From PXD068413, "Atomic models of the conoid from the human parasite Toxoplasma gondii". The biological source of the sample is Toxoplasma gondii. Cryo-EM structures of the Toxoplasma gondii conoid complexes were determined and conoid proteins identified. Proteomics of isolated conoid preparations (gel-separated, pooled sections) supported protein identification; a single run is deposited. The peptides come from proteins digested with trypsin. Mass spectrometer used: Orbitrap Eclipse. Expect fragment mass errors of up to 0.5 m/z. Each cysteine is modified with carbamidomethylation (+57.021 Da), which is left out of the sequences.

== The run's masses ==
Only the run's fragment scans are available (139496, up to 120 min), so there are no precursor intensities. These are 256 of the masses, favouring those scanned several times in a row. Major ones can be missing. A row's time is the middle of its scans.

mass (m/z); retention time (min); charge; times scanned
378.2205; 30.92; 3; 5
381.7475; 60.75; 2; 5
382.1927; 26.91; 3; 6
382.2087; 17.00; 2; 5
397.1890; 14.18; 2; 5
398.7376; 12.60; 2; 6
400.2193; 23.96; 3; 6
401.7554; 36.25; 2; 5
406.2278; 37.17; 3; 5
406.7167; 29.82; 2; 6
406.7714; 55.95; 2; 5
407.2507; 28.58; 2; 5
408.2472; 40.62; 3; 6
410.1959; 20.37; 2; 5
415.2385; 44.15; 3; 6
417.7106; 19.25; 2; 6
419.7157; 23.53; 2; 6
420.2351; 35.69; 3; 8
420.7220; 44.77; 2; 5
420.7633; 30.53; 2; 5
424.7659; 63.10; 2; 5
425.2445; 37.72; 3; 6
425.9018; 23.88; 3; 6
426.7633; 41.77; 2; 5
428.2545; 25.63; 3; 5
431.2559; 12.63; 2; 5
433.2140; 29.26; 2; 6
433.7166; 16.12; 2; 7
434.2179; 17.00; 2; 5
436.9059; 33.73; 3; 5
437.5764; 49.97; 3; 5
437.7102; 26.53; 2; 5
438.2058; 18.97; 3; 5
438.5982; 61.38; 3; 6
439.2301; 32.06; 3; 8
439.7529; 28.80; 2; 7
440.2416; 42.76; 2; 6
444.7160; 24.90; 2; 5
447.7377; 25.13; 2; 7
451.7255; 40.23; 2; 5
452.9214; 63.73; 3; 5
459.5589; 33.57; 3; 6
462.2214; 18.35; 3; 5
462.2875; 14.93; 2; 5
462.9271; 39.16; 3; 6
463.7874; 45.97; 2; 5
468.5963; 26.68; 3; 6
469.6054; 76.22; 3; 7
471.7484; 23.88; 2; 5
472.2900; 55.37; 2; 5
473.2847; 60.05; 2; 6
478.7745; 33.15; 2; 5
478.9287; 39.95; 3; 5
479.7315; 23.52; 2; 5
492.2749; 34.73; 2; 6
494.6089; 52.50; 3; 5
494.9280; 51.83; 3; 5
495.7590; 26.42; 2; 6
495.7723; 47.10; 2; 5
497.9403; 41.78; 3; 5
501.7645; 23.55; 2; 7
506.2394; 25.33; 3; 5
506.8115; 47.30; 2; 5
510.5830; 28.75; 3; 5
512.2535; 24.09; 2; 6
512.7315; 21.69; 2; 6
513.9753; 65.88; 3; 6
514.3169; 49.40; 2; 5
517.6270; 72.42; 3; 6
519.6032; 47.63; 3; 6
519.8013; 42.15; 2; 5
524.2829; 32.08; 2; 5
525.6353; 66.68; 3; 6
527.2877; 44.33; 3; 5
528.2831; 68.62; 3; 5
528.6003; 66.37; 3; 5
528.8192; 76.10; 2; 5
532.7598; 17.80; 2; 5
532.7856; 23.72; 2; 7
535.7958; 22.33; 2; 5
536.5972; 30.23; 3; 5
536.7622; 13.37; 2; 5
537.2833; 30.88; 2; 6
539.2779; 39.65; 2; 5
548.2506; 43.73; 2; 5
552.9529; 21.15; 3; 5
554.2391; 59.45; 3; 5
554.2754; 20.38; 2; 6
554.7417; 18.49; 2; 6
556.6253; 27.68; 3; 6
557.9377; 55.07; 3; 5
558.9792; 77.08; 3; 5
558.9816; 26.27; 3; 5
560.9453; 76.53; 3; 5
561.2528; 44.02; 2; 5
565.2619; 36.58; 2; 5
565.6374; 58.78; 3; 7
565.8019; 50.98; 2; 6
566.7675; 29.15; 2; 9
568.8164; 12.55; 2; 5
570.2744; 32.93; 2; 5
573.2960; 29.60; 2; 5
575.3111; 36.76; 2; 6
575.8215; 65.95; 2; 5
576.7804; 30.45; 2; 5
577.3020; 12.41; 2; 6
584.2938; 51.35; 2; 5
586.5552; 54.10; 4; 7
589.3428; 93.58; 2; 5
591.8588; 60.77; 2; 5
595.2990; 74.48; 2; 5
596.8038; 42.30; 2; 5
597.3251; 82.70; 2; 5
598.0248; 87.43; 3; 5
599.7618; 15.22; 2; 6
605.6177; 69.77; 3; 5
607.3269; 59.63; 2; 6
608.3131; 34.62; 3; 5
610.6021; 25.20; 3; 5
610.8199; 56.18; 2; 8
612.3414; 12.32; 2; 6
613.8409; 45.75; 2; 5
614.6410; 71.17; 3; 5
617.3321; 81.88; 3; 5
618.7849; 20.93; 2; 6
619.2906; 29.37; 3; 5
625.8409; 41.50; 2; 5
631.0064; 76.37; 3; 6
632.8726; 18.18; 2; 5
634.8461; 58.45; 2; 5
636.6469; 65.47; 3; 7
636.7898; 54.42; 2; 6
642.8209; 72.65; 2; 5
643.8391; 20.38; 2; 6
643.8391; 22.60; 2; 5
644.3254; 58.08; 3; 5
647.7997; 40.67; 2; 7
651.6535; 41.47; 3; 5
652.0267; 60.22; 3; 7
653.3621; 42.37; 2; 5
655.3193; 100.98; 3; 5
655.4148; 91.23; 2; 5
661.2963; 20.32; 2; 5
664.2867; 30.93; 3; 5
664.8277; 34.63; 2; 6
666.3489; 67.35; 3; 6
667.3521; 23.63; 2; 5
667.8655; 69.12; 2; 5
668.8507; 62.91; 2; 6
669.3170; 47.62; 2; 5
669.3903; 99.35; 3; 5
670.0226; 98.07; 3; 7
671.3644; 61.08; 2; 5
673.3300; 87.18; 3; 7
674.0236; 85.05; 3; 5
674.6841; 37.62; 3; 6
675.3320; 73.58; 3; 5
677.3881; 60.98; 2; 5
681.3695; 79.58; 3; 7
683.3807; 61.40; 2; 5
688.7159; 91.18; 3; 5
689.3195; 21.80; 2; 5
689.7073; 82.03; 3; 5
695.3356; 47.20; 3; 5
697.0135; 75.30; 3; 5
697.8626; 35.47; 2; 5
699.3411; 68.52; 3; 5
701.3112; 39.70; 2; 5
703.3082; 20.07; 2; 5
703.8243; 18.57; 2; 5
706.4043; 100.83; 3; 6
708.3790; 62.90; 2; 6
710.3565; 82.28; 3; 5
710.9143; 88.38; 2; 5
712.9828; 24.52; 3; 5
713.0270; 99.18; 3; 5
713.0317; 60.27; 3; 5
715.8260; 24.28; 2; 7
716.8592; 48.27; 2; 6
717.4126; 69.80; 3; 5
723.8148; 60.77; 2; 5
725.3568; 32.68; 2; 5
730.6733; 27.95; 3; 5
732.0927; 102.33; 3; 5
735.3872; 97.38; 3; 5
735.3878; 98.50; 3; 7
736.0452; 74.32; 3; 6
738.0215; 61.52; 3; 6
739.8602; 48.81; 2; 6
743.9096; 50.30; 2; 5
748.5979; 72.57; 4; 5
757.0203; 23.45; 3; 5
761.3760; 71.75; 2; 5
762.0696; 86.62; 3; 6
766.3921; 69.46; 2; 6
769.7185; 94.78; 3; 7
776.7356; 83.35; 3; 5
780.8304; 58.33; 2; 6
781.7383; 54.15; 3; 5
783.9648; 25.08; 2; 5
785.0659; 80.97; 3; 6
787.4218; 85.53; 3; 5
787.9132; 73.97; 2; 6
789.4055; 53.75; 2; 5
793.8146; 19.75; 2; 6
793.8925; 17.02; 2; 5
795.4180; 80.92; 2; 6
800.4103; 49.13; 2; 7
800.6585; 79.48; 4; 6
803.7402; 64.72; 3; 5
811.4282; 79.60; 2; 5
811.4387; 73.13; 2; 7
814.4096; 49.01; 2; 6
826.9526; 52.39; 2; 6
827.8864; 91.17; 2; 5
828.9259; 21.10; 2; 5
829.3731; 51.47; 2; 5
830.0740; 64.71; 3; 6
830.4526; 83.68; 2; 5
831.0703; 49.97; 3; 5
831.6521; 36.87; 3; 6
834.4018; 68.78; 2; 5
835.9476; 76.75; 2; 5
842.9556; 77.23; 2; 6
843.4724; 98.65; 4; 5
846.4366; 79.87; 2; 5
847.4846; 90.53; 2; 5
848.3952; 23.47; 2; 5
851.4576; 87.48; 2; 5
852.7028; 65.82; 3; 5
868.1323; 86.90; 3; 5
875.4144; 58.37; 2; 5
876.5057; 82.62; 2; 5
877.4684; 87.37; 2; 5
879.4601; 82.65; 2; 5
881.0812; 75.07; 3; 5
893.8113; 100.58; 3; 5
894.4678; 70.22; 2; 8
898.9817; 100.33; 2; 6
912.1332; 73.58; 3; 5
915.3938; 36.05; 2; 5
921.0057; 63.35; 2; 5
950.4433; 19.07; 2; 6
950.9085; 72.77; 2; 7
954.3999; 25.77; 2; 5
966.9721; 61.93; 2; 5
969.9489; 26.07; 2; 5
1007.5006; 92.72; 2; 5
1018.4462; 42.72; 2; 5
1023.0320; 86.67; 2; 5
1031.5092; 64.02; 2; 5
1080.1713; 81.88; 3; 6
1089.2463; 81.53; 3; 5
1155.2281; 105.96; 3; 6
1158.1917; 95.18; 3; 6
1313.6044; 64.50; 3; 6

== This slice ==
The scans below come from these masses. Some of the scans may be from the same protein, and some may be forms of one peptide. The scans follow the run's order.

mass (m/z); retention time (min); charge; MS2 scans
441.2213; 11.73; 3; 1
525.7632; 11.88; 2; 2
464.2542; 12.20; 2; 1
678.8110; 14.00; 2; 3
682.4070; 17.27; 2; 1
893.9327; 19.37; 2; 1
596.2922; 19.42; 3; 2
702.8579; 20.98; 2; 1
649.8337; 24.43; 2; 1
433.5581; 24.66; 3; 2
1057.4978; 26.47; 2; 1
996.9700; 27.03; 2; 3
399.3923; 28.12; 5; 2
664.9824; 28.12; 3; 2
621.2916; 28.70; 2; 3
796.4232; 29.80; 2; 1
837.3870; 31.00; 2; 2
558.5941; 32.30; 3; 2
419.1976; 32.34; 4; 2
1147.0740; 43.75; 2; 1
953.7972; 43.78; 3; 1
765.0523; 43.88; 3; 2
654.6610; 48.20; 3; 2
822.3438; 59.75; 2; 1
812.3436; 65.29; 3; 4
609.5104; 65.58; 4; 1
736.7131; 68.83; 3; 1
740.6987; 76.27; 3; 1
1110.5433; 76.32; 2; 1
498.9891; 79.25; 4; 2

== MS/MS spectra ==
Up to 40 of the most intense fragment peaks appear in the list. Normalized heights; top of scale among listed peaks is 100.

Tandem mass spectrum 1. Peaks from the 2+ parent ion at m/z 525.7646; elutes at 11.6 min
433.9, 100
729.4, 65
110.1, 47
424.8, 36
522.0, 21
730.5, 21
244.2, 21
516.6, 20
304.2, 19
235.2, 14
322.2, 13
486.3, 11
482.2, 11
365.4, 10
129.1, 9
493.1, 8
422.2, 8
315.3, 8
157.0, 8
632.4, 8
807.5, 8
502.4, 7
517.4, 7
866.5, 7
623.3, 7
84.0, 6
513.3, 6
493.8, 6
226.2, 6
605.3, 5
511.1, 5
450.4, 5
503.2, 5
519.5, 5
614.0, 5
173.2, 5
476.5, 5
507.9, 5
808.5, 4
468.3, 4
Assigned peaks: y2 +PK = 244.2, y3 +A = 315.3, y6 +TSE = 632.4, y7 +P = 729.4, y7(2+) = 365.4, y8 +H = 866.5, y8(2+) = 433.9, y9(2+) +P = 482.2, b3 +SPH = 322.2, b8 = 807.5, y1-H2O = 129.1, y2-H2O = 226.2, y5-H2O = 513.3, y8-H2O(2+) = 424.8, b3-H2O = 304.2, b5-H2O = 502.4, a2 = 157.0, precursor-H2O(2+) = 516.6, H immonium = 110.1, y7+i = 730.5, b8+i = 808.5
Proposed sequence: SPHPTSEAPK (0.99)

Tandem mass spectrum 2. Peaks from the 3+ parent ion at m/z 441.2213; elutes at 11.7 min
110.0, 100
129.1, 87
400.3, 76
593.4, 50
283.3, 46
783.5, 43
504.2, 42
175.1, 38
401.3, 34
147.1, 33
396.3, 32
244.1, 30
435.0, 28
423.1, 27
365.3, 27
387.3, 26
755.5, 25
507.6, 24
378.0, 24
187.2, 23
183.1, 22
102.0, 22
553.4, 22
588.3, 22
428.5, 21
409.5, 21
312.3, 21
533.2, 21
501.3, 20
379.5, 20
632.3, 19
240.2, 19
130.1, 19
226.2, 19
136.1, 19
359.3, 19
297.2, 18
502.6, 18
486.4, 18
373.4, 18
Against scan 1, this peptide measures about 271.13 Da heavier. Shared peaks include that scan's y2, y6 and y7(2+). Shifted by that mass: that scan's b3 to 593.4 (b5 here).
Assigned peaks: y1 +K = 147.1, y2 +P = 244.1, y6 = 632.3, y7(2+) +P = 365.3, b3 +DRS = 359.3, b5 +PH = 593.4, b7(2+) +PT = 396.3, b9(2+) +SE = 504.2, b11(2+) +AP = 588.3, y1-H2O = 129.1, y2-H2O = 226.2, b7-H2O(2+) = 387.3, y3-H2O or b5(2+) = 297.2, H immonium = 110.0
Proposed sequence: DRSPHPTSEAPK (0.95)

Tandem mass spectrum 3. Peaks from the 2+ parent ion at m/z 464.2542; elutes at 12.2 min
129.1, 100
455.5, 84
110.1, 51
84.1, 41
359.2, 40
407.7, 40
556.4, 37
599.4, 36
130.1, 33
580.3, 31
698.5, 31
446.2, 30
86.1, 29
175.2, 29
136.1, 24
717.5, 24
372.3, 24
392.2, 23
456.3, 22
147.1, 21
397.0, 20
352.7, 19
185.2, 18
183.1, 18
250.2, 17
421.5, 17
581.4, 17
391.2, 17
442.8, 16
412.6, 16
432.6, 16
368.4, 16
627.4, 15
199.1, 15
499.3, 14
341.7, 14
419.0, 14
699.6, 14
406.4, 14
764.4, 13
Assigned peaks: y1 +R = 175.2, y4 +PVQ = 499.3, y4(2+) = 250.2, y5 +G = 556.4, y6 +A = 627.4, y7 +A = 698.5, b4 = 372.3, precursor-H2O(2+) = 455.5, y7+i = 699.6
Proposed sequence: QTAAGPVQR (0.98)

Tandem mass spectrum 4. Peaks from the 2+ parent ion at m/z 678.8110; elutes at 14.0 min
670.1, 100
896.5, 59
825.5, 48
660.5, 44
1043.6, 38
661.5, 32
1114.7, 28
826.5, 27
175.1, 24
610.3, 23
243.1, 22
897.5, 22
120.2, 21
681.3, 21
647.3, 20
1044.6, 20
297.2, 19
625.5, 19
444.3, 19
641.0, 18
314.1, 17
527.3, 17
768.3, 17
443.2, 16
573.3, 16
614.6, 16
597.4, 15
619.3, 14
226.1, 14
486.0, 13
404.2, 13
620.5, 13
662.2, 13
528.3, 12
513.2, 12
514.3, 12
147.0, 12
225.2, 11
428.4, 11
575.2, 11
Assigned peaks: y1 +R = 175.1, y6 = 610.3, y7 +A = 681.3, y8 +S = 768.3, y9 +G = 825.5, y10 +A = 896.5, y11 +F = 1043.6, y12 +A = 1114.7, b2 +QN = 243.1, b3 +A = 314.1, b2-H2O = 225.2, b2-NH3 = 226.1, b3-NH3 = 297.2, b4-H2O = 443.2, b4-NH3 = 444.3, precursor-H2O(2+) = 670.1, F immonium = 120.2, y9+i = 826.5, y10+i = 897.5, y11+i = 1044.6
Proposed sequence: QNAFAGSASSSSSR (0.99)

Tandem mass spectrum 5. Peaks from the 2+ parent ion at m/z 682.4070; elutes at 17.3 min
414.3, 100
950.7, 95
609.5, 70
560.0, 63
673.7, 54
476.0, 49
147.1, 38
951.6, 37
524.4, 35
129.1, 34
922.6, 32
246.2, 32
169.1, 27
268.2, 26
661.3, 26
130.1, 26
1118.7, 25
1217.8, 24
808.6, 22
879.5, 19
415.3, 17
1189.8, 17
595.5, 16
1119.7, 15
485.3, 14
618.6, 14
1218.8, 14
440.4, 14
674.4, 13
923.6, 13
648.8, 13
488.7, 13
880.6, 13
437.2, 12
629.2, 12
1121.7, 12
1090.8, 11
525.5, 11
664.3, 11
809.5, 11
Assigned peaks: y1 +K = 147.1, y2 +V = 246.2, y5 +APA = 485.3, y10 = 950.7, y12(2+) +RE = 618.6, b7 = 808.6, b8 +A = 879.5, b8(2+) = 440.4, b10(2+) +AP = 524.4, b11 +A = 1118.7, b11(2+) = 560.0, b12 +V = 1217.8, y1-H2O = 129.1, b2-NH3 = 268.2, a12 = 1189.8, y4 or b3 = 414.3, y10(2+) or b9(2+) = 476.0, b12(2+) or y12-H2O(2+) = 609.5, precursor-H2O(2+) = 673.7, b7+i = 809.5, b8+i = 880.6, y10+i = 951.6, b11+i = 1119.7, b12+i = 1218.8
Proposed sequence: KREPSPIAAPAVK (0.99)

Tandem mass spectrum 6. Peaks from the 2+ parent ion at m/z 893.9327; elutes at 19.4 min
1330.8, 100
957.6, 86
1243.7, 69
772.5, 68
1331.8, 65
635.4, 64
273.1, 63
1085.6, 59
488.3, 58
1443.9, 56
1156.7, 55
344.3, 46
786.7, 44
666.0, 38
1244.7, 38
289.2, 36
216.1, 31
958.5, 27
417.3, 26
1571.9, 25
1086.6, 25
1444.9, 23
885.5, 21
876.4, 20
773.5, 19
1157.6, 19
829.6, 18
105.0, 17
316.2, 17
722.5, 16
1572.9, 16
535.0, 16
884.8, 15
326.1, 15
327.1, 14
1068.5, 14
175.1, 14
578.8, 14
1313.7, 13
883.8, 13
Assigned peaks: y1 +R = 175.1, y3 +GG = 289.2, y4 +Q = 417.3, y5 +A = 488.3, y6 +F = 635.4, y7 +H = 772.5, y9 +GQ = 957.6, y10 +Q = 1085.6, y11 +A = 1156.7, y11(2+) = 578.8, y12 +S = 1243.7, y13 +S = 1330.8, y13(2+) = 666.0, y14 +L = 1443.9, y14(2+) = 722.5, y16 +GA = 1571.9, y16(2+) = 786.7, b2 +SQ = 216.1, b3 +G = 273.1, b4 +A = 344.3, y10-NH3 = 1068.5, y13-NH3 = 1313.7, b4-H2O = 326.1, a4 = 316.2, precursor-H2O(2+) = 884.8, y7+i = 773.5, y9+i = 958.5, y10+i = 1086.6, y11+i = 1157.6, y12+i = 1244.7, y13+i = 1331.8, y14+i = 1444.9, y16+i = 1572.9
Proposed sequence: SQGALSSAQGQHFAQGGR (0.99)

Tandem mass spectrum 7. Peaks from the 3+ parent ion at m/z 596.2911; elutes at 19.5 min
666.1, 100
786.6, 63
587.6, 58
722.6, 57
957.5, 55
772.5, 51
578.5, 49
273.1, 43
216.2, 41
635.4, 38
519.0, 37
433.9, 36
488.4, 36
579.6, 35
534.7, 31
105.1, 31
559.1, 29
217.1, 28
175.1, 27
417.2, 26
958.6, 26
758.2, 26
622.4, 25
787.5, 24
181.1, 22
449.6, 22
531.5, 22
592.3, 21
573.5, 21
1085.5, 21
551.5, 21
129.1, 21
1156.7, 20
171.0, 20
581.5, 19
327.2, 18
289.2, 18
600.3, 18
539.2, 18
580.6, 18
Same neutral mass as scan 6, at another charge and at about the same time. The peaks in common include that scan's y7, y9, y10, y11, y11(2+), y13(2+), y14(2+) and y16(2+).
Assigned peaks: y1 +R = 175.1, y3 +GG = 289.2, y4 +Q = 417.2, y5 +A = 488.4, y6 +F = 635.4, y7 +H = 772.5, y9 +GQ = 957.5, y10 +Q = 1085.5, y11 +A = 1156.7, y11(2+) = 578.5, y12(2+) +S = 622.4, y13(2+) +S = 666.1, y14(2+) +L = 722.6, y15(2+) +A = 758.2, y16(2+) +G = 786.6, b2 +SQ = 216.2, b3 +G = 273.1, b4-NH3 = 327.2, y9+i = 958.6
Proposed sequence: SQGALSSAQGQHFAQGGR (0.99)

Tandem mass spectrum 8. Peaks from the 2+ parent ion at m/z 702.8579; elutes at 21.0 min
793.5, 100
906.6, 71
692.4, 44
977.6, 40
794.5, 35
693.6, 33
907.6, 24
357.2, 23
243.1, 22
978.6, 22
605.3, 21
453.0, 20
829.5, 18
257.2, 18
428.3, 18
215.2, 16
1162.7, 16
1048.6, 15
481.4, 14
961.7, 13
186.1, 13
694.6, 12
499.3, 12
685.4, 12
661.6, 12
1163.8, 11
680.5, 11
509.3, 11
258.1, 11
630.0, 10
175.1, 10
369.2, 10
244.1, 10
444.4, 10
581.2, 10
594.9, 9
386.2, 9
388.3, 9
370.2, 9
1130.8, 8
Assigned peaks: y1 +R = 175.1, y7 = 605.3, y8 +S = 692.4, y9 +T = 793.5, y10 +L = 906.6, y11 +A = 977.6, y12 +A = 1048.6, y13 +N = 1162.7, b2 +LE = 243.1, b3 +N = 357.2, b4 +A = 428.3, b5 +A = 499.3, y4-H2O = 386.2, b5-H2O = 481.4, a2 = 215.2, a7 = 685.4, a9 = 829.5, y9+i = 794.5, y10+i = 907.6, y11+i = 978.6, y13+i = 1163.8
Proposed sequence: LENAALTSGSGASAR (0.99)

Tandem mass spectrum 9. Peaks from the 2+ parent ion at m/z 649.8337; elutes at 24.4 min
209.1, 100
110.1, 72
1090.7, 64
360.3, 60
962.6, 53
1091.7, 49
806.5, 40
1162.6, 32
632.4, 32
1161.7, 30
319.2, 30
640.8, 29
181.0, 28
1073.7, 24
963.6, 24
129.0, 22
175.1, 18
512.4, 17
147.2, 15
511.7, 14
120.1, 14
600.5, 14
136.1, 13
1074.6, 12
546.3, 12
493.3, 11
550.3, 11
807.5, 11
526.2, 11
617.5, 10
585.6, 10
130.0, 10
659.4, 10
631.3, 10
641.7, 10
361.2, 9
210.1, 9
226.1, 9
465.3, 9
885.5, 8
Assigned peaks: y1 +R = 175.1, y4 +GAG = 360.3, y6 +AD = 546.3, y7 +L = 659.4, y8 +F = 806.5, y10 +GV = 962.6, y11 +Q = 1090.7, y12 +A = 1161.7, b2 +HA = 209.1, b5 +QGV = 493.3, y11-NH3 = 1073.7, b3-H2O = 319.2, a5 = 465.3, precursor-H2O(2+) = 640.8, F immonium = 120.1, y4+i = 361.2, y10+i = 963.6, y11-NH3+i = 1074.6, y11+i = 1091.7
Proposed sequence: HAQGVFLADGAGR (0.99)

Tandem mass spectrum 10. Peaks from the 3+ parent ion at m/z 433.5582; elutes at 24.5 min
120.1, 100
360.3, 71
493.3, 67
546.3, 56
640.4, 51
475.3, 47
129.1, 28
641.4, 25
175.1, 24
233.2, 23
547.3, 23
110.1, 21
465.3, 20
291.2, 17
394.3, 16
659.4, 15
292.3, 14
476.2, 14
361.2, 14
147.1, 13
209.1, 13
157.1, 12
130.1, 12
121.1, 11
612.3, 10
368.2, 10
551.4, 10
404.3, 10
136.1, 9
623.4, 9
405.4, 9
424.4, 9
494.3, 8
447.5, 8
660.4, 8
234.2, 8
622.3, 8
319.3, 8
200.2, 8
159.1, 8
Same neutral mass as scan 9, in a different charge state and at about the same time. The peaks in common include scan 9's b2, b5, y1, y4, y6 and y7.
Assigned peaks: y1 +R = 175.1, y4 +GAG = 360.3, y5 +D = 475.3, y6 +A = 546.3, y7 +L = 659.4, b2 +HA = 209.1, b4 +QG = 394.3, b5 +V = 493.3, b6 +F = 640.4, y1-H2O = 157.1, b3-H2O = 319.3, b6-H2O = 622.3, a5 = 465.3, H immonium = 110.1, F immonium = 120.1, y4+i = 361.2, b5+i = 494.3, y6+i = 547.3, b6+i = 641.4, y7+i = 660.4
Proposed sequence: HAQGVFLADGAGR (0.99)

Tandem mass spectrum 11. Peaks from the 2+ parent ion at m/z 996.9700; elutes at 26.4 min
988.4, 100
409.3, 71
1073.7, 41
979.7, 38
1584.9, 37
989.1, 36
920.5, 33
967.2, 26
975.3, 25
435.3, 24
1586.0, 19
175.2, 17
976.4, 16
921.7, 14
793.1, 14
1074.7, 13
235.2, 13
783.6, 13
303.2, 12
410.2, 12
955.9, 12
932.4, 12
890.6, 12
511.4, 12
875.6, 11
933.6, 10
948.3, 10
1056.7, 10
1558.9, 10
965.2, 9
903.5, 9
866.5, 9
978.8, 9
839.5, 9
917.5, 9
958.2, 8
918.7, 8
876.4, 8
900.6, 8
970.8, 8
Assigned peaks: y1 +R = 175.2, y3 +FS = 409.3, y7 = 839.5, y9 +PH = 1073.7, y13 = 1558.9, b3 +YRD = 435.3, b6 +QYG = 783.6, b7 +H = 920.5, b13 = 1584.9, b13(2+) = 793.1, b14(2+) +F = 866.5, y9-NH3 = 1056.7, b2-NH3 = 303.2, b7-NH3 = 903.5, precursor-H2O(2+) = 988.4, y3+i = 410.2, b7+i = 921.7, y9+i = 1074.7, b13+i = 1586.0
Proposed sequence: YRDQYGHPHTTLDFSR (0.99)

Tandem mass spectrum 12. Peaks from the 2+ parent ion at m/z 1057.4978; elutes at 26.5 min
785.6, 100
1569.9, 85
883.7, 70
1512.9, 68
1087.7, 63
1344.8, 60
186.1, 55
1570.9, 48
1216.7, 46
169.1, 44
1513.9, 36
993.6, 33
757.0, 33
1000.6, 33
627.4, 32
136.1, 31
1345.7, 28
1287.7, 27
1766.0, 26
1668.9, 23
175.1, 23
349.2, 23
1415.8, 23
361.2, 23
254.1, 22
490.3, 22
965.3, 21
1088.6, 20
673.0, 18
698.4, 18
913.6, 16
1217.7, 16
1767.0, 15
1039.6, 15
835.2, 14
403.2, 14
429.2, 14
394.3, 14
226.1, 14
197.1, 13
Assigned peaks: y1 +R = 175.1, y3 +SV = 361.2, y4 +E = 490.3, y5 +H = 627.4, y6 +A = 698.4, y8 +QS = 913.6, y9 +S = 1000.6, y10 +S = 1087.7, y11 +E = 1216.7, y12 +A = 1287.7, y13 +G = 1344.8, y13(2+) = 673.0, y14 +A = 1415.8, y15 +P = 1512.9, y15(2+) = 757.0, y16 +G = 1569.9, y17 +V = 1668.9, y17(2+) = 835.2, y18 +P = 1766.0, y18(2+) = 883.7, y19(2+) +Y = 965.3, b2 +AN = 186.1, b3 +Y = 349.2, b2-NH3 = 169.1, b4-NH3 = 429.2, y7 or y16(2+) = 785.6, Y immonium = 136.1, y10+i = 1088.6, y11+i = 1217.7, y13+i = 1345.7, y15+i = 1513.9, y16+i = 1570.9, y18+i = 1767.0
Proposed sequence: ANYPVGPAGAESSQSAHESVR (0.99)

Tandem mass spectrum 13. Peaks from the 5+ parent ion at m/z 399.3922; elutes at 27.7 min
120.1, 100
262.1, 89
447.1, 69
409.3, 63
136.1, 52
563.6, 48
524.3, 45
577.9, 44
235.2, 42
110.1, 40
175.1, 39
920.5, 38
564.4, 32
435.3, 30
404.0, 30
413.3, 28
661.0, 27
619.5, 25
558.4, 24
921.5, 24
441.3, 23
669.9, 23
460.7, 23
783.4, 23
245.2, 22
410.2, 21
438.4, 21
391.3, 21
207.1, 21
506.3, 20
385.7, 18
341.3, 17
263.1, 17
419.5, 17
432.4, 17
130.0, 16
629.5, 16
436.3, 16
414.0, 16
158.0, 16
Same neutral mass as scan 11, in a different charge state. Shared peaks include scan 11's b3, b6, b7, y1 and y3.
Assigned peaks: y1 +R = 175.1, y2 +S = 262.1, y3 +F = 409.3, y4 +D = 524.3, b3 +YRD = 435.3, b6 +QYG = 783.4, b7 +H = 920.5, b7(2+) = 460.7, b9(2+) +PH = 577.9, b9(3+) = 385.7, b10(3+) +T = 419.5, y1-NH3 = 158.0, y2-NH3 = 245.2, y3-H2O = 391.3, y4-H2O = 506.3, b10-H2O(2+) = 619.5, b11-H2O(2+) = 669.9, H immonium = 110.1, F immonium = 120.1, Y immonium = 136.1, y3+i = 410.2, b7+i = 921.5
Proposed sequence: YRDQYGHPHTTLDFSR (0.99)

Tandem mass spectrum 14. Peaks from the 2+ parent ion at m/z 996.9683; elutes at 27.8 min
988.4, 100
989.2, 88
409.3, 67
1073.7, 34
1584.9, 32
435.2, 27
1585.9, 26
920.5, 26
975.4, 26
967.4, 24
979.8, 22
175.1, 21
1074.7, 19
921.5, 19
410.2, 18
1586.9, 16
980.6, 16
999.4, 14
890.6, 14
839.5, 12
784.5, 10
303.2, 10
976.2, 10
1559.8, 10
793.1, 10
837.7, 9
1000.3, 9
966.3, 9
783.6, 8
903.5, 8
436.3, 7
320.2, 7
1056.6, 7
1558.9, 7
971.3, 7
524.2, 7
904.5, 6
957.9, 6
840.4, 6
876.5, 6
Same neutral mass as scan 13, at another charge and at about the same time. Recurring here: that scan's b3, b6, b7, y1, y3 and y4.
Assigned peaks: y1 +R = 175.1, y3 +FS = 409.3, y4 +D = 524.2, y7 +TTL = 839.5, y9 +PH = 1073.7, y13 = 1558.9, y14(2+) +D = 837.7, b2 +YR = 320.2, b3 +D = 435.2, b6 +QYG = 783.6, b7 +H = 920.5, b13 = 1584.9, b13(2+) = 793.1, y9-NH3 = 1056.6, b2-NH3 = 303.2, b7-NH3 = 903.5, b8-H2O = 999.4, precursor-H2O(2+) = 988.4, y3+i = 410.2, b3+i = 436.3, y7+i = 840.4, b7+i = 921.5, b8-H2O+i = 1000.3, y9+i = 1074.7, b13+i = 1585.9
Proposed sequence: YRDQYGHPHTTLDFSR (0.99)

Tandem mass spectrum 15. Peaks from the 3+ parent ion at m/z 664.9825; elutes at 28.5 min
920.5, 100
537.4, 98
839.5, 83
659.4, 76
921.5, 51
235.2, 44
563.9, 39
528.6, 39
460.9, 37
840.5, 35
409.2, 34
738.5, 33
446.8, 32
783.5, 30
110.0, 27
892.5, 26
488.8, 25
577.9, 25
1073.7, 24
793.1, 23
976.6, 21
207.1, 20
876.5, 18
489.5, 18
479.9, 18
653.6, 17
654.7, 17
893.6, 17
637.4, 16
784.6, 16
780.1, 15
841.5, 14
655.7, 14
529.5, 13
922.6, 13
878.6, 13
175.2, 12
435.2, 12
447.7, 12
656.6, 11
The same neutral mass as scan 11, in a different charge state, but 2 min later. The peaks in common include that scan's b3, b6, b7, b13(2+), y1, y3, y7 and y9.
Assigned peaks: y1 +R = 175.2, y3 +FS = 409.2, y5 +LD = 637.4, y6 +T = 738.5, y7 +T = 839.5, y8 +H = 976.6, y8(2+) = 488.8, y9 +P = 1073.7, y9(2+) = 537.4, y13(2+) = 780.1, b3 +YRD = 435.2, b6 +QYG = 783.5, b7 +H = 920.5, b7(2+) = 460.9, b9(2+) +PH = 577.9, b13(2+) = 793.1, y8-H2O(2+) = 479.9, a7 = 892.5, precursor-H2O(3+) = 659.4, H immonium = 110.0, b6+i = 784.6, y7+i = 840.5, b7+i = 921.5
Proposed sequence: YRDQYGHPHTTLDFSR (0.99)

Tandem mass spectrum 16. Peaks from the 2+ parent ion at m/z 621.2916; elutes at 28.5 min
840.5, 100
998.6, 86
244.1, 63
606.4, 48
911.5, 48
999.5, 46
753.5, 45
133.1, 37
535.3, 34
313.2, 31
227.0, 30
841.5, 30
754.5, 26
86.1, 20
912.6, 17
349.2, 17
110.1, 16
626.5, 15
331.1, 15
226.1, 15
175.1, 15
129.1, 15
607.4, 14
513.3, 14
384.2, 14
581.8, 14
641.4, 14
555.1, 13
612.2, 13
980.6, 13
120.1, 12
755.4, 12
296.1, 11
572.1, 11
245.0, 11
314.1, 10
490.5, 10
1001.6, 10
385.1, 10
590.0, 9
Assigned peaks: y1 +R = 175.1, y3 +SS = 349.2, y5 +SV = 535.3, y6 +A = 606.4, y7 +F = 753.5, y8 +S = 840.5, y9 +A = 911.5, y10 +S = 998.6, b2 +DQ = 244.1, b3 +S = 331.1, b2-H2O = 226.1, b2-NH3 = 227.0, b3-H2O = 313.2, b4-H2O = 384.2, b10 or y10-H2O = 980.6, precursor-H2O(2+) = 612.2, F immonium = 120.1, y6+i = 607.4, y7+i = 754.5, y8+i = 841.5, y9+i = 912.6, y10+i = 999.5
Proposed sequence: DQSASFASVSSR (0.99)

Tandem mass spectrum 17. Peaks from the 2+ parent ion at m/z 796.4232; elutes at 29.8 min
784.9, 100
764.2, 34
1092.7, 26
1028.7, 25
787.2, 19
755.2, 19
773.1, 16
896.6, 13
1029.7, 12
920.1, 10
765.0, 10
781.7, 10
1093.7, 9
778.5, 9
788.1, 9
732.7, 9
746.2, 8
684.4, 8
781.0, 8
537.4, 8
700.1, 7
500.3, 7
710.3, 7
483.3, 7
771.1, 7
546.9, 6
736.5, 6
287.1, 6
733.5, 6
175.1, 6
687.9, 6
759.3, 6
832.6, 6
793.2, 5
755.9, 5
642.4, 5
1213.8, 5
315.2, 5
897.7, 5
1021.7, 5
Assigned peaks: y1 +R = 175.1, y4 +PQH = 537.4, y5 +M[Oxidation] = 684.4, y7 +VI = 896.6, y9 +PV = 1092.7, y9(2+) = 546.9, b4 = 315.2, b6 +AN = 500.3, b6-NH3 = 483.3, b9-NH3 = 778.5, a4 = 287.1, y7+i = 897.7, y9+i = 1093.7
Proposed sequence: ASGVANPVVIM[Oxidation]PQHR (0.90)

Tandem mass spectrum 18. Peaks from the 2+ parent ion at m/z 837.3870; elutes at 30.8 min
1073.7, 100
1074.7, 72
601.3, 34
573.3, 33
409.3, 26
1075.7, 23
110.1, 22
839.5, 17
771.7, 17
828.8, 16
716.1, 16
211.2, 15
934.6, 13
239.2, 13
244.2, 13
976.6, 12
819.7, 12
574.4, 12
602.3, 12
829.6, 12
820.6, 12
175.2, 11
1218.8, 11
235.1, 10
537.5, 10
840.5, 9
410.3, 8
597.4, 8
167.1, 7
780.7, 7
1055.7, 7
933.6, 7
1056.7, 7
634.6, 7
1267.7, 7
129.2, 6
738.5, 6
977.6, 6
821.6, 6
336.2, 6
Against scan 14, this peptide measures about 319.16 Da lighter. The peaks in common include scan 14's y1, y3, y7 and y9. Shifted by that mass: that scan's b7 to 601.3 (b5 here).
Assigned peaks: y1 +R = 175.2, y3 +FS = 409.3, y6 +TLD = 738.5, y7 +T = 839.5, y8 +H = 976.6, y9 +P = 1073.7, y9(2+) = 537.5, y11 +GH = 1267.7, y11(2+) = 634.6, y12(2+) +Y = 716.1, b2 +DQ = 244.2, b5 +YGH = 601.3, y9-H2O = 1055.7, a5 = 573.3, precursor-H2O(2+) = 828.8, H immonium = 110.1, y3+i = 410.3, b5+i = 602.3, y7+i = 840.5, y8+i = 977.6, y9+i = 1074.7
Proposed sequence: DQYGHPHTTLDFSR (0.99)

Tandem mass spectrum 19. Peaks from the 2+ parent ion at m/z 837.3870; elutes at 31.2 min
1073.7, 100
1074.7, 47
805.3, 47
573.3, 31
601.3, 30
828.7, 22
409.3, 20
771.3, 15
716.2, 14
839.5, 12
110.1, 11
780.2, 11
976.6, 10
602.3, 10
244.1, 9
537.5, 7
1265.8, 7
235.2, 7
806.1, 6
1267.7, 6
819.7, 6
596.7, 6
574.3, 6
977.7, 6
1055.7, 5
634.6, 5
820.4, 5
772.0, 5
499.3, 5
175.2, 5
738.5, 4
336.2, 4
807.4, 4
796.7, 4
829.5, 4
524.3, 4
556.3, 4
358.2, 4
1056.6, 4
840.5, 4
The same precursor as scan 18 and at about the same time. Shared peaks include that scan's y6, y7, y8, y9, y9(2+), y11, y11(2+) and y12(2+).
Assigned peaks: y1 +R = 175.2, y3 +FS = 409.3, y4 +D = 524.3, y6 +TL = 738.5, y7 +T = 839.5, y8 +H = 976.6, y9 +P = 1073.7, y9(2+) = 537.5, y11 +GH = 1267.7, y11(2+) = 634.6, y12(2+) +Y = 716.2, y13(2+) +Q = 780.2, b2 +DQ = 244.1, b5 +YGH = 601.3, b11 = 1265.8, y9-H2O = 1055.7, a5 = 573.3, a7 = 807.4, precursor-H2O(2+) = 828.7, H immonium = 110.1, b5+i = 602.3, y7+i = 840.5, y8+i = 977.7, y9+i = 1074.7
Proposed sequence: DQYGHPHTTLDFSR (0.99)

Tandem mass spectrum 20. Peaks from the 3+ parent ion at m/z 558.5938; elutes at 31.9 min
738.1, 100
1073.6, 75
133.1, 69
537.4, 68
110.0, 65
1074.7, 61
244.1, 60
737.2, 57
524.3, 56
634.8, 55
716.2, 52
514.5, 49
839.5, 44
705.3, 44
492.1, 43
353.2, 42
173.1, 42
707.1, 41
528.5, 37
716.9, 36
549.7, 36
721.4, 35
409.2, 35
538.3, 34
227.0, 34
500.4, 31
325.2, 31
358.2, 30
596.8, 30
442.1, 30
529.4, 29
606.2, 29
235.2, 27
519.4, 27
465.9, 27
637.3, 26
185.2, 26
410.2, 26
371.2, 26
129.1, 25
The same neutral mass as scan 18, at another charge. Shared peaks include scan 18's b2, y3, y7, y9, y9(2+), y11(2+) and y12(2+).
Assigned peaks: y3 +FSR = 409.2, y4 +D = 524.3, y5 +L = 637.3, y7 +TT = 839.5, y9 +PH = 1073.6, y9(2+) = 537.4, y10(2+) +H = 606.2, y11(2+) +G = 634.8, y12(2+) +Y = 716.2, b2 +DQ = 244.1, b9(2+) = 519.4, b12(2+) +LDF = 707.1, b12-H2O(3+) or b12-NH3(3+) = 465.9, H immonium = 110.0, y9+i = 1074.7
Proposed sequence: DQYGHPHTTLDFSR (0.99)

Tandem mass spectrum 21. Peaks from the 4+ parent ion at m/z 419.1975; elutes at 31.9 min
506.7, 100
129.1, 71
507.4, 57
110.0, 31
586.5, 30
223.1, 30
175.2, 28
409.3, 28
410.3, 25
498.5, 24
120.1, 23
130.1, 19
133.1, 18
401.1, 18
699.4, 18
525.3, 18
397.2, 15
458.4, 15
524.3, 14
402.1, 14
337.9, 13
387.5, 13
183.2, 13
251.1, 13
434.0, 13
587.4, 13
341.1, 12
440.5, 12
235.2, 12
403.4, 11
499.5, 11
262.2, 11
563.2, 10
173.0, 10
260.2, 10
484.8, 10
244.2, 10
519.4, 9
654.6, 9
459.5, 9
The same neutral mass as scan 20, in a different charge state and at about the same time. Recurring here: that scan's b9(2+), y3 and y4.
Assigned peaks: y1 +R = 175.2, y2 +S = 262.2, y3 +F = 409.3, y4 +D = 524.3, b9(2+) = 519.4, b2 or y2-H2O = 244.2, H immonium = 110.0, F immonium = 120.1
Proposed sequence: DQYGHPHTTLDFSR (0.90)

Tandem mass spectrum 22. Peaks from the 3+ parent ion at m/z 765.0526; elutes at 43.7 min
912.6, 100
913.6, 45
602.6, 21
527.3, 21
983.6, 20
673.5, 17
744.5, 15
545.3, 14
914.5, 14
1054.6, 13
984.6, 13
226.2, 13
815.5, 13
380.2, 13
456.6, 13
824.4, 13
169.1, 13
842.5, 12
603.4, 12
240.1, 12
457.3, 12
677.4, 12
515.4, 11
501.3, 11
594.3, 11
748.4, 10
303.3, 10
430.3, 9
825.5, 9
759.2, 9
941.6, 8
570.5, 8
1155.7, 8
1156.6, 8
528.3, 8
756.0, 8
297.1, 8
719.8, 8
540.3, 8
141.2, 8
Assigned peaks: y4 = 430.3, y5 +A = 501.3, y7 +AT = 673.5, y8 +A = 744.5, y9 +A = 815.5, y10 +P = 912.6, y11 +A = 983.6, y12 +A = 1054.6, y13 +T = 1155.7, b5 = 545.3, b8 +PEA = 842.5, b5-H2O = 527.3, b8-H2O = 824.4, precursor-H2O(3+) = 759.2, y10+i = 913.6, y11+i = 984.6
Proposed sequence: ETVNTPEAPQATAAPAAATASPAR (0.99)

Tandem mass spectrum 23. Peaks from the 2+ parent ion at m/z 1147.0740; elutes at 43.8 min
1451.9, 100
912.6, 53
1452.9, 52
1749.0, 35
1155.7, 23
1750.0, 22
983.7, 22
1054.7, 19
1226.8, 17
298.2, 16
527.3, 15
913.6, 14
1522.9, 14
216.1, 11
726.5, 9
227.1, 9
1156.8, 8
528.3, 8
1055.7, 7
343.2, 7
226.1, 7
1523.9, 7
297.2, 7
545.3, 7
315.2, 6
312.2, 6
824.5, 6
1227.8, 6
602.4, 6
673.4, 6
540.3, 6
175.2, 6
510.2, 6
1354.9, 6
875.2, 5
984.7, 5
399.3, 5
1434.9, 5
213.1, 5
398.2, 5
Same neutral mass as scan 22, in a different charge state and at about the same time. The peaks in common include scan 22's b5, y7, y10, y11, y12 and y13.
Assigned peaks: y1 +R = 175.2, y3 +PA = 343.2, y6 +TAS = 602.4, y7 +A = 673.4, y10 +PAA = 912.6, y11 +A = 983.7, y12 +A = 1054.7, y13 +T = 1155.7, y14 +A = 1226.8, y15 +Q = 1354.9, y16 +P = 1451.9, y17 +A = 1522.9, y19 +PE = 1749.0, y19(2+) = 875.2, b5 = 545.3, y16-NH3 = 1434.9, b2-H2O = 213.1, b3-H2O = 312.2, b5-H2O = 527.3, b8-H2O = 824.5, y8-H2O or y16(2+) = 726.5, y10+i = 913.6, y11+i = 984.7, y12+i = 1055.7, y13+i = 1156.8, y14+i = 1227.8, y16+i = 1452.9, y17+i = 1523.9, y19+i = 1750.0
Proposed sequence: ETVNTPEAPQATAAPAAATASPAR (0.99)

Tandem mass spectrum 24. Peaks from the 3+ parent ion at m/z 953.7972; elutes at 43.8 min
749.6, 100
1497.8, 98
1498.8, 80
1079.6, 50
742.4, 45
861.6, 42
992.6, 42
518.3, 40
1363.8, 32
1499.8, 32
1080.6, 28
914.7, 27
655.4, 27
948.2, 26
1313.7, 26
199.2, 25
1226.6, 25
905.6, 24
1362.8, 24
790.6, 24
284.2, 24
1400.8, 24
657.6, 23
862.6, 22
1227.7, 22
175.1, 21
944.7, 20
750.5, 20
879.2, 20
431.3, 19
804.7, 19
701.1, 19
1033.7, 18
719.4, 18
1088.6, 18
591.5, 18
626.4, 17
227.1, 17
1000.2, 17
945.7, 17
Assigned peaks: y1 +R = 175.1, y3 +QQ = 431.3, y4 +S = 518.3, y5 +H = 655.4, y6 +S = 742.4, y7 +Y = 905.6, y8 +S = 992.6, y9 +S = 1079.6, y10 +F = 1226.6, y11 +S = 1313.7, y11(2+) = 657.6, y12 +S = 1400.8, y12(2+) = 701.1, y13 +P = 1497.8, y13(2+) = 749.6, y19(2+) = 1000.2, b3 +LLG = 284.2, b6 +LGH = 591.5, b7 +Q = 719.4, b8 +A = 790.6, b9 +A = 861.6, b11 +TA = 1033.7, b15 = 1362.8, b10-H2O = 944.7, b4(2+) or a2 = 199.2, y14-H2O(2+) or b25-H2O(3+) = 804.7, precursor-H2O(3+) = 948.2, b9+i = 862.6, y9+i = 1080.6, y10+i = 1227.7, y13+i = 1498.8
Proposed sequence: LLGLGHQAATAGGSQPSSFSSYSHSQQR (0.99)

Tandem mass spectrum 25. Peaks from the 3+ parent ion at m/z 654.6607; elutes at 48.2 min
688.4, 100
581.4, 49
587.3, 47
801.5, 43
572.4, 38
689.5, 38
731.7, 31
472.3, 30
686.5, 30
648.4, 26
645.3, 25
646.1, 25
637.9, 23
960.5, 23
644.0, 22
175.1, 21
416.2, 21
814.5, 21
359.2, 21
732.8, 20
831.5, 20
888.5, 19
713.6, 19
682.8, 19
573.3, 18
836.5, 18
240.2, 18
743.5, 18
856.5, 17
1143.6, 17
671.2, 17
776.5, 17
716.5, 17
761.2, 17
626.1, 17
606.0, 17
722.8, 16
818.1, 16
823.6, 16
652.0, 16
Assigned peaks: y1 +R = 175.1, y3 +SP = 359.2, y4 +L = 472.3, y5 +D = 587.3, y6 +T = 688.4, y7 +I = 801.5, y8 +S = 888.5, b5 = 572.4, b7 +GS = 716.5, b8 +D = 831.5, b8(2+) = 416.2, b9 +E = 960.5, b11(2+) +NS = 581.4, b12(2+) +I = 637.9, y14-H2O(2+) = 743.5, b5+i = 573.3, y6+i = 689.5
Proposed sequence: HHLALGSDENSITDLSPR (0.99)

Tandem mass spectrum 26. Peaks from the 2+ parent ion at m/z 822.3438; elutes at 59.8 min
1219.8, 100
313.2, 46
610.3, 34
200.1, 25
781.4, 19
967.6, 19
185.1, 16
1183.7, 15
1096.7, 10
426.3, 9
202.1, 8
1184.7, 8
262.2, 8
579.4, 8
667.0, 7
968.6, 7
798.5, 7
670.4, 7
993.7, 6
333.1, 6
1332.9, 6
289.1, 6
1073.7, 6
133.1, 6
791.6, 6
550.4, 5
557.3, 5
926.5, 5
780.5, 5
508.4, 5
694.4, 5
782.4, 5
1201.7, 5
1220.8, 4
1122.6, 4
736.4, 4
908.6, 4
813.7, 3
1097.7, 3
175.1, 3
Assigned peaks: y1 +R = 175.1, y2 +S = 262.2, y4 +FV = 508.4, y5 +A = 579.4, y6 +N[Deamidated] = 694.4, y7 +S = 781.4, y8 +W = 967.6, y9 +E = 1096.7, y10 +S = 1183.7, y12(2+) +CQ = 736.4, b3 +GDC = 333.1, y7+i = 782.4, y8+i = 968.6, y9+i = 1097.7, y10+i = 1184.7
Proposed sequence: GDCQSEWSN[Deamidated]AFVSR (0.99)

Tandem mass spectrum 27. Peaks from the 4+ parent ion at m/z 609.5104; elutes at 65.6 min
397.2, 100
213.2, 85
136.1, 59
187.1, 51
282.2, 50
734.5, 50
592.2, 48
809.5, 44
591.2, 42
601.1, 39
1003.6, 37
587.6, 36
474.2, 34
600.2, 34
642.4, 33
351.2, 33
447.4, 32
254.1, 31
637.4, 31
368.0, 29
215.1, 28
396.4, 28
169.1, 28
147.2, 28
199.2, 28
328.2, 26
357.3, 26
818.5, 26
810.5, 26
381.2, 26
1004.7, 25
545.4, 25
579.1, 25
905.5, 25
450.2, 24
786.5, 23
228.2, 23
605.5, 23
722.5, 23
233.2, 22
Assigned peaks: y4 = 474.2, y5 +Y = 637.4, y6 +P = 734.5, y6(2+) = 368.0, y13(2+) = 809.5, b2 +VD = 215.1, b5 +PCE = 601.1, b6(2+) +C = 381.2, y2-H2O = 228.2, y3-NH3 = 328.2, a2 = 187.1, y7-NH3 or b7 = 818.5, Y immonium = 136.1
Proposed sequence: VDPCECGYPEETYTPYEVAR (0.90)

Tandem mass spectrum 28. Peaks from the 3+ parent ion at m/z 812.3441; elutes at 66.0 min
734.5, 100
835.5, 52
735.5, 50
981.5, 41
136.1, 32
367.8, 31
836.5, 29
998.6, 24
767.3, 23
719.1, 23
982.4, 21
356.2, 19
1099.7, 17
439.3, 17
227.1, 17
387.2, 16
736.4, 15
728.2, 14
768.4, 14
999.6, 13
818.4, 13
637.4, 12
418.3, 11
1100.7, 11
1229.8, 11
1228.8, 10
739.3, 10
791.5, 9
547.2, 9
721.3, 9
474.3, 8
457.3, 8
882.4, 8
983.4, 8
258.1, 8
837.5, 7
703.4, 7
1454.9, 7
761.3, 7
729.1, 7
The same neutral mass as scan 27, in a different charge state and at about the same time. Recurring here: scan 27's y4, y5, y6 and y6(2+).
Assigned peaks: y4 = 474.3, y5 +Y = 637.4, y6 +P = 734.5, y6(2+) = 367.8, y7 +T = 835.5, y7(2+) = 418.3, y8 +Y = 998.6, y9 +T = 1099.7, y10 +E = 1228.8, y12 +PE = 1454.9, y12(2+) = 728.2, b6 = 761.3, b7 +G = 818.4, y4-NH3 = 457.3, y12-H2O(2+) or b12(2+) = 719.1, b8 or b16(2+) = 981.5, Y immonium = 136.1, y6+i = 735.5, y7+i = 836.5, y8+i = 999.6, y9+i = 1100.7
Proposed sequence: VDPCECGYPEETYTPYEVAR (0.99)

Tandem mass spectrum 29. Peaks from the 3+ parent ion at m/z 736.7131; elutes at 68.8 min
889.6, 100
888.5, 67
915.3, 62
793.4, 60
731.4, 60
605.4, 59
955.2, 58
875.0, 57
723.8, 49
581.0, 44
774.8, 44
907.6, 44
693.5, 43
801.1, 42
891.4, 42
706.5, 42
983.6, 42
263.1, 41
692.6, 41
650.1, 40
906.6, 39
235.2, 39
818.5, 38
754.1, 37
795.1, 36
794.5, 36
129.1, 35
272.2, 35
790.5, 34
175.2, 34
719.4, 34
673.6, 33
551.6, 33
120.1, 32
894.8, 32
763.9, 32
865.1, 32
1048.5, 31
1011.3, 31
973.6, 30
Against scan 8, the neutral mass is about 803.42 Da heavier. Recurring here: scan 8's y1, y7, y9, y10 and y12.
Assigned peaks: y1 +R = 175.2, y7 = 605.4, y9 +TS = 793.4, y10 +L = 906.6, y12 +AA = 1048.5, b2 +DF = 263.1, b11(2+) = 581.0, a2 = 235.2, F immonium = 120.1, y9+i = 794.5
Proposed sequence: DFVGTGVKLENAALTSGSGASAR (0.90)

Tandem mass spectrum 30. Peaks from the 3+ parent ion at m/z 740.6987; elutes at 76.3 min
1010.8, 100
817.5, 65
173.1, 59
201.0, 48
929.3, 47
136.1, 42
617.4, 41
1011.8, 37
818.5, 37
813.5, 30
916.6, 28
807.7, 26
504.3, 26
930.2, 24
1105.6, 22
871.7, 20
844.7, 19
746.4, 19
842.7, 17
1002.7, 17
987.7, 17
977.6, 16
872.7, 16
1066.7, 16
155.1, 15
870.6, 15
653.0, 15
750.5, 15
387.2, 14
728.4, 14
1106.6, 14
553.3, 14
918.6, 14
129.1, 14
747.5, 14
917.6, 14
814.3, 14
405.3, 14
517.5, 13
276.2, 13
Assigned peaks: y2 +EK = 276.2, y3 +E = 405.3, y4 +V = 504.3, y5 +I = 617.4, y6 +E = 746.4, y7 +A = 817.5, y8 +V = 916.6, y9 +A = 987.7, y14(2+) = 807.7, y15(2+) +Q = 871.7, y16(2+) +D = 929.3, y17(2+) +Y = 1010.8, b2 +AE = 201.0, b8 = 977.6, b9 +Q = 1105.6, b9(2+) = 553.3, b11(2+) +QA = 653.0, y1-H2O = 129.1, y3-H2O = 387.2, y6-H2O = 728.4, a2 = 173.1, Y immonium = 136.1, y7+i = 818.5, y8+i = 917.6, b9+i = 1106.6
Proposed sequence: AEYDQDRVQQAVAEIVEEK (0.99)

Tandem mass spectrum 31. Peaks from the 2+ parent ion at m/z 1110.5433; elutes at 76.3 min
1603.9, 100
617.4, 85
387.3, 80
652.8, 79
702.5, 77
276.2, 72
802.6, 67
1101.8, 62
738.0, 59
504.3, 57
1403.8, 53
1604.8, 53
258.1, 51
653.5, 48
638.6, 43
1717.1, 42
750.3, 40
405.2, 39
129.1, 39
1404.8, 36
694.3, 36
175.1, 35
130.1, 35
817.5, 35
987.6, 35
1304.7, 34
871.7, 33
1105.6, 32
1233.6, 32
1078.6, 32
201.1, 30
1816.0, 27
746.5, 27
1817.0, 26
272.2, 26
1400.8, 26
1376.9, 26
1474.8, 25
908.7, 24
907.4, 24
Same neutral mass as scan 30, in a different charge state and at about the same time. The peaks in common include that scan's y2, y3, y4, y5, y6, y7, y9 and y15(2+).
Assigned peaks: y2 +EK = 276.2, y3 +E = 405.2, y4 +V = 504.3, y5 +I = 617.4, y6 +E = 746.5, y7 +A = 817.5, y9 +AV = 987.6, y13(2+) = 750.3, y15(2+) +QD = 871.7, b2 +AE = 201.1, b9 = 1105.6, b10 +Q = 1233.6, b11 +A = 1304.7, b12 +V = 1403.8, b12(2+) = 702.5, b13 +A = 1474.8, b13(2+) = 738.0, b14 +E = 1603.9, b14(2+) = 802.6, b16 +IV = 1816.0, b16(2+) = 908.7, y1-H2O = 129.1, y3-H2O = 387.3, a6 = 694.3, precursor-H2O(2+) = 1101.8, b12+i = 1404.8, b14+i = 1604.8, b16+i = 1817.0
Proposed sequence: AEYDQDRVQQAVAEIVEEK (0.99)

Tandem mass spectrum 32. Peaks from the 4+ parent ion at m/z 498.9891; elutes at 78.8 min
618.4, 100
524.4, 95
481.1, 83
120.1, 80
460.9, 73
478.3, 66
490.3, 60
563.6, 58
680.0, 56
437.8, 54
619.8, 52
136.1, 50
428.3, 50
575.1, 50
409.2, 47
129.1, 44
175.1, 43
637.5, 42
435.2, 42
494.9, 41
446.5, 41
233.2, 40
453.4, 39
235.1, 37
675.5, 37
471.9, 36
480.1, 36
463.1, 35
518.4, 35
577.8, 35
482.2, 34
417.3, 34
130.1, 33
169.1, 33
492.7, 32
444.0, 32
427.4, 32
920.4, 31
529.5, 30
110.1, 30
Same neutral mass as scan 15, at another charge, but 50 min later. Shared peaks include scan 15's b3, b7, b7(2+), b9(2+), y1, y3 and y5.
Assigned peaks: y1 +R = 175.1, y3 +FS = 409.2, y4 +D = 524.4, y5 +L = 637.5, b3 +YRD = 435.2, b7 = 920.4, b7(2+) = 460.9, b9(2+) +PH = 577.8, precursor-H2O(4+) = 494.9, H immonium = 110.1, F immonium = 120.1, Y immonium = 136.1
Proposed sequence: YRDQYGHPHTTLDFSR (0.99)

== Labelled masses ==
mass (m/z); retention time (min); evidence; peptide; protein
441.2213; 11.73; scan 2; DRSPHPTSEAPK; Uncharacterized protein (S8F2W9)
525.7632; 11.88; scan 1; SPHPTSEAPK; Uncharacterized protein (S8F2W9)
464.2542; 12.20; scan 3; QTAAGPVQR; Uncharacterized protein (S8F2W9)
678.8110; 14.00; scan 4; QNAFAGSASSSSSR; Uncharacterized protein (S8F2W9)
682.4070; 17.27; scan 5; KREPSPIAAPAVK; Uncharacterized protein (S8F2W9)
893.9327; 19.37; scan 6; SQGALSSAQGQHFAQGGR; Uncharacterized protein (S8F2W9)
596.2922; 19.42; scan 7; SQGALSSAQGQHFAQGGR; Uncharacterized protein (S8F2W9)
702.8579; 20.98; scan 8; LENAALTSGSGASAR; Uncharacterized protein (S8F2W9)
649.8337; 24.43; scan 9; HAQGVFLADGAGR; Uncharacterized protein (S8F2W9)
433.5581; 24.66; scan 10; HAQGVFLADGAGR; Uncharacterized protein (S8F2W9)
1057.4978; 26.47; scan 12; ANYPVGPAGAESSQSAHESVR; Uncharacterized protein (S8F2W9)
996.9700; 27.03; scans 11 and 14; YRDQYGHPHTTLDFSR; PHIL1
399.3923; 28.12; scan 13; YRDQYGHPHTTLDFSR; PHIL1
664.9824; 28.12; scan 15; YRDQYGHPHTTLDFSR; PHIL1
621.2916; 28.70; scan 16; DQSASFASVSSR; Uncharacterized protein (S8F2W9)
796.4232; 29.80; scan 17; ASGVANPVVIM[Oxidation]PQHR; Uncharacterized protein (S8F2W9)
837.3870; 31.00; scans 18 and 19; DQYGHPHTTLDFSR; PHIL1
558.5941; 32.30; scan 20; DQYGHPHTTLDFSR; PHIL1
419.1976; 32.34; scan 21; DQYGHPHTTLDFSR; PHIL1
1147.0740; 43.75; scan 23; ETVNTPEAPQATAAPAAATASPAR; Uncharacterized protein (S8F2W9)
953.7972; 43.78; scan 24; LLGLGHQAATAGGSQPSSFSSYSHSQQR; Uncharacterized protein (S8F2W9)
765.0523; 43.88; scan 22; ETVNTPEAPQATAAPAAATASPAR; Uncharacterized protein (S8F2W9)
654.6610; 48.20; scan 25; HHLALGSDENSITDLSPR; Uncharacterized protein (S8F2W9)
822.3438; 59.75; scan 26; GDCQSEWSN[Deamidated]AFVSR; PHIL1
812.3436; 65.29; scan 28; VDPCECGYPEETYTPYEVAR; PHIL1
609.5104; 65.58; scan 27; VDPCECGYPEETYTPYEVAR; PHIL1
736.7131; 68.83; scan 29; DFVGTGVKLENAALTSGSGASAR; Uncharacterized protein (S8F2W9)
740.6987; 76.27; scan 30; AEYDQDRVQQAVAEIVEEK; Uncharacterized protein (S8F2W9)
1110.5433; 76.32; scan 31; AEYDQDRVQQAVAEIVEEK; Uncharacterized protein (S8F2W9)
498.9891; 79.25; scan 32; YRDQYGHPHTTLDFSR; PHIL1

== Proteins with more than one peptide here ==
- Scans 1, 2, 3, 4, 5, 6, 7, 8, 9, 10, 12, 16, 17, 22, 23, 24, 25, 29, 30 and 31: 16 peptides of Uncharacterized protein (TGME49_230940, S8F2W9). These scans cover residues 26-39, 74-91, 120-138, 208-216, 309-332, 369-381, 391-402, 489-516, 699-710, 748-765, 782-802, 858-880 and 1084-1111 of its 1523 residues.
- Scans 11, 13, 14, 15, 18, 19, 20, 21, 26, 27, 28 and 32: 4 peptides of Photosensitized INA-labeled protein PHIL1 (PHIL1, A0A125YLV0). These scans cover residues 116-165 of its 165 residues.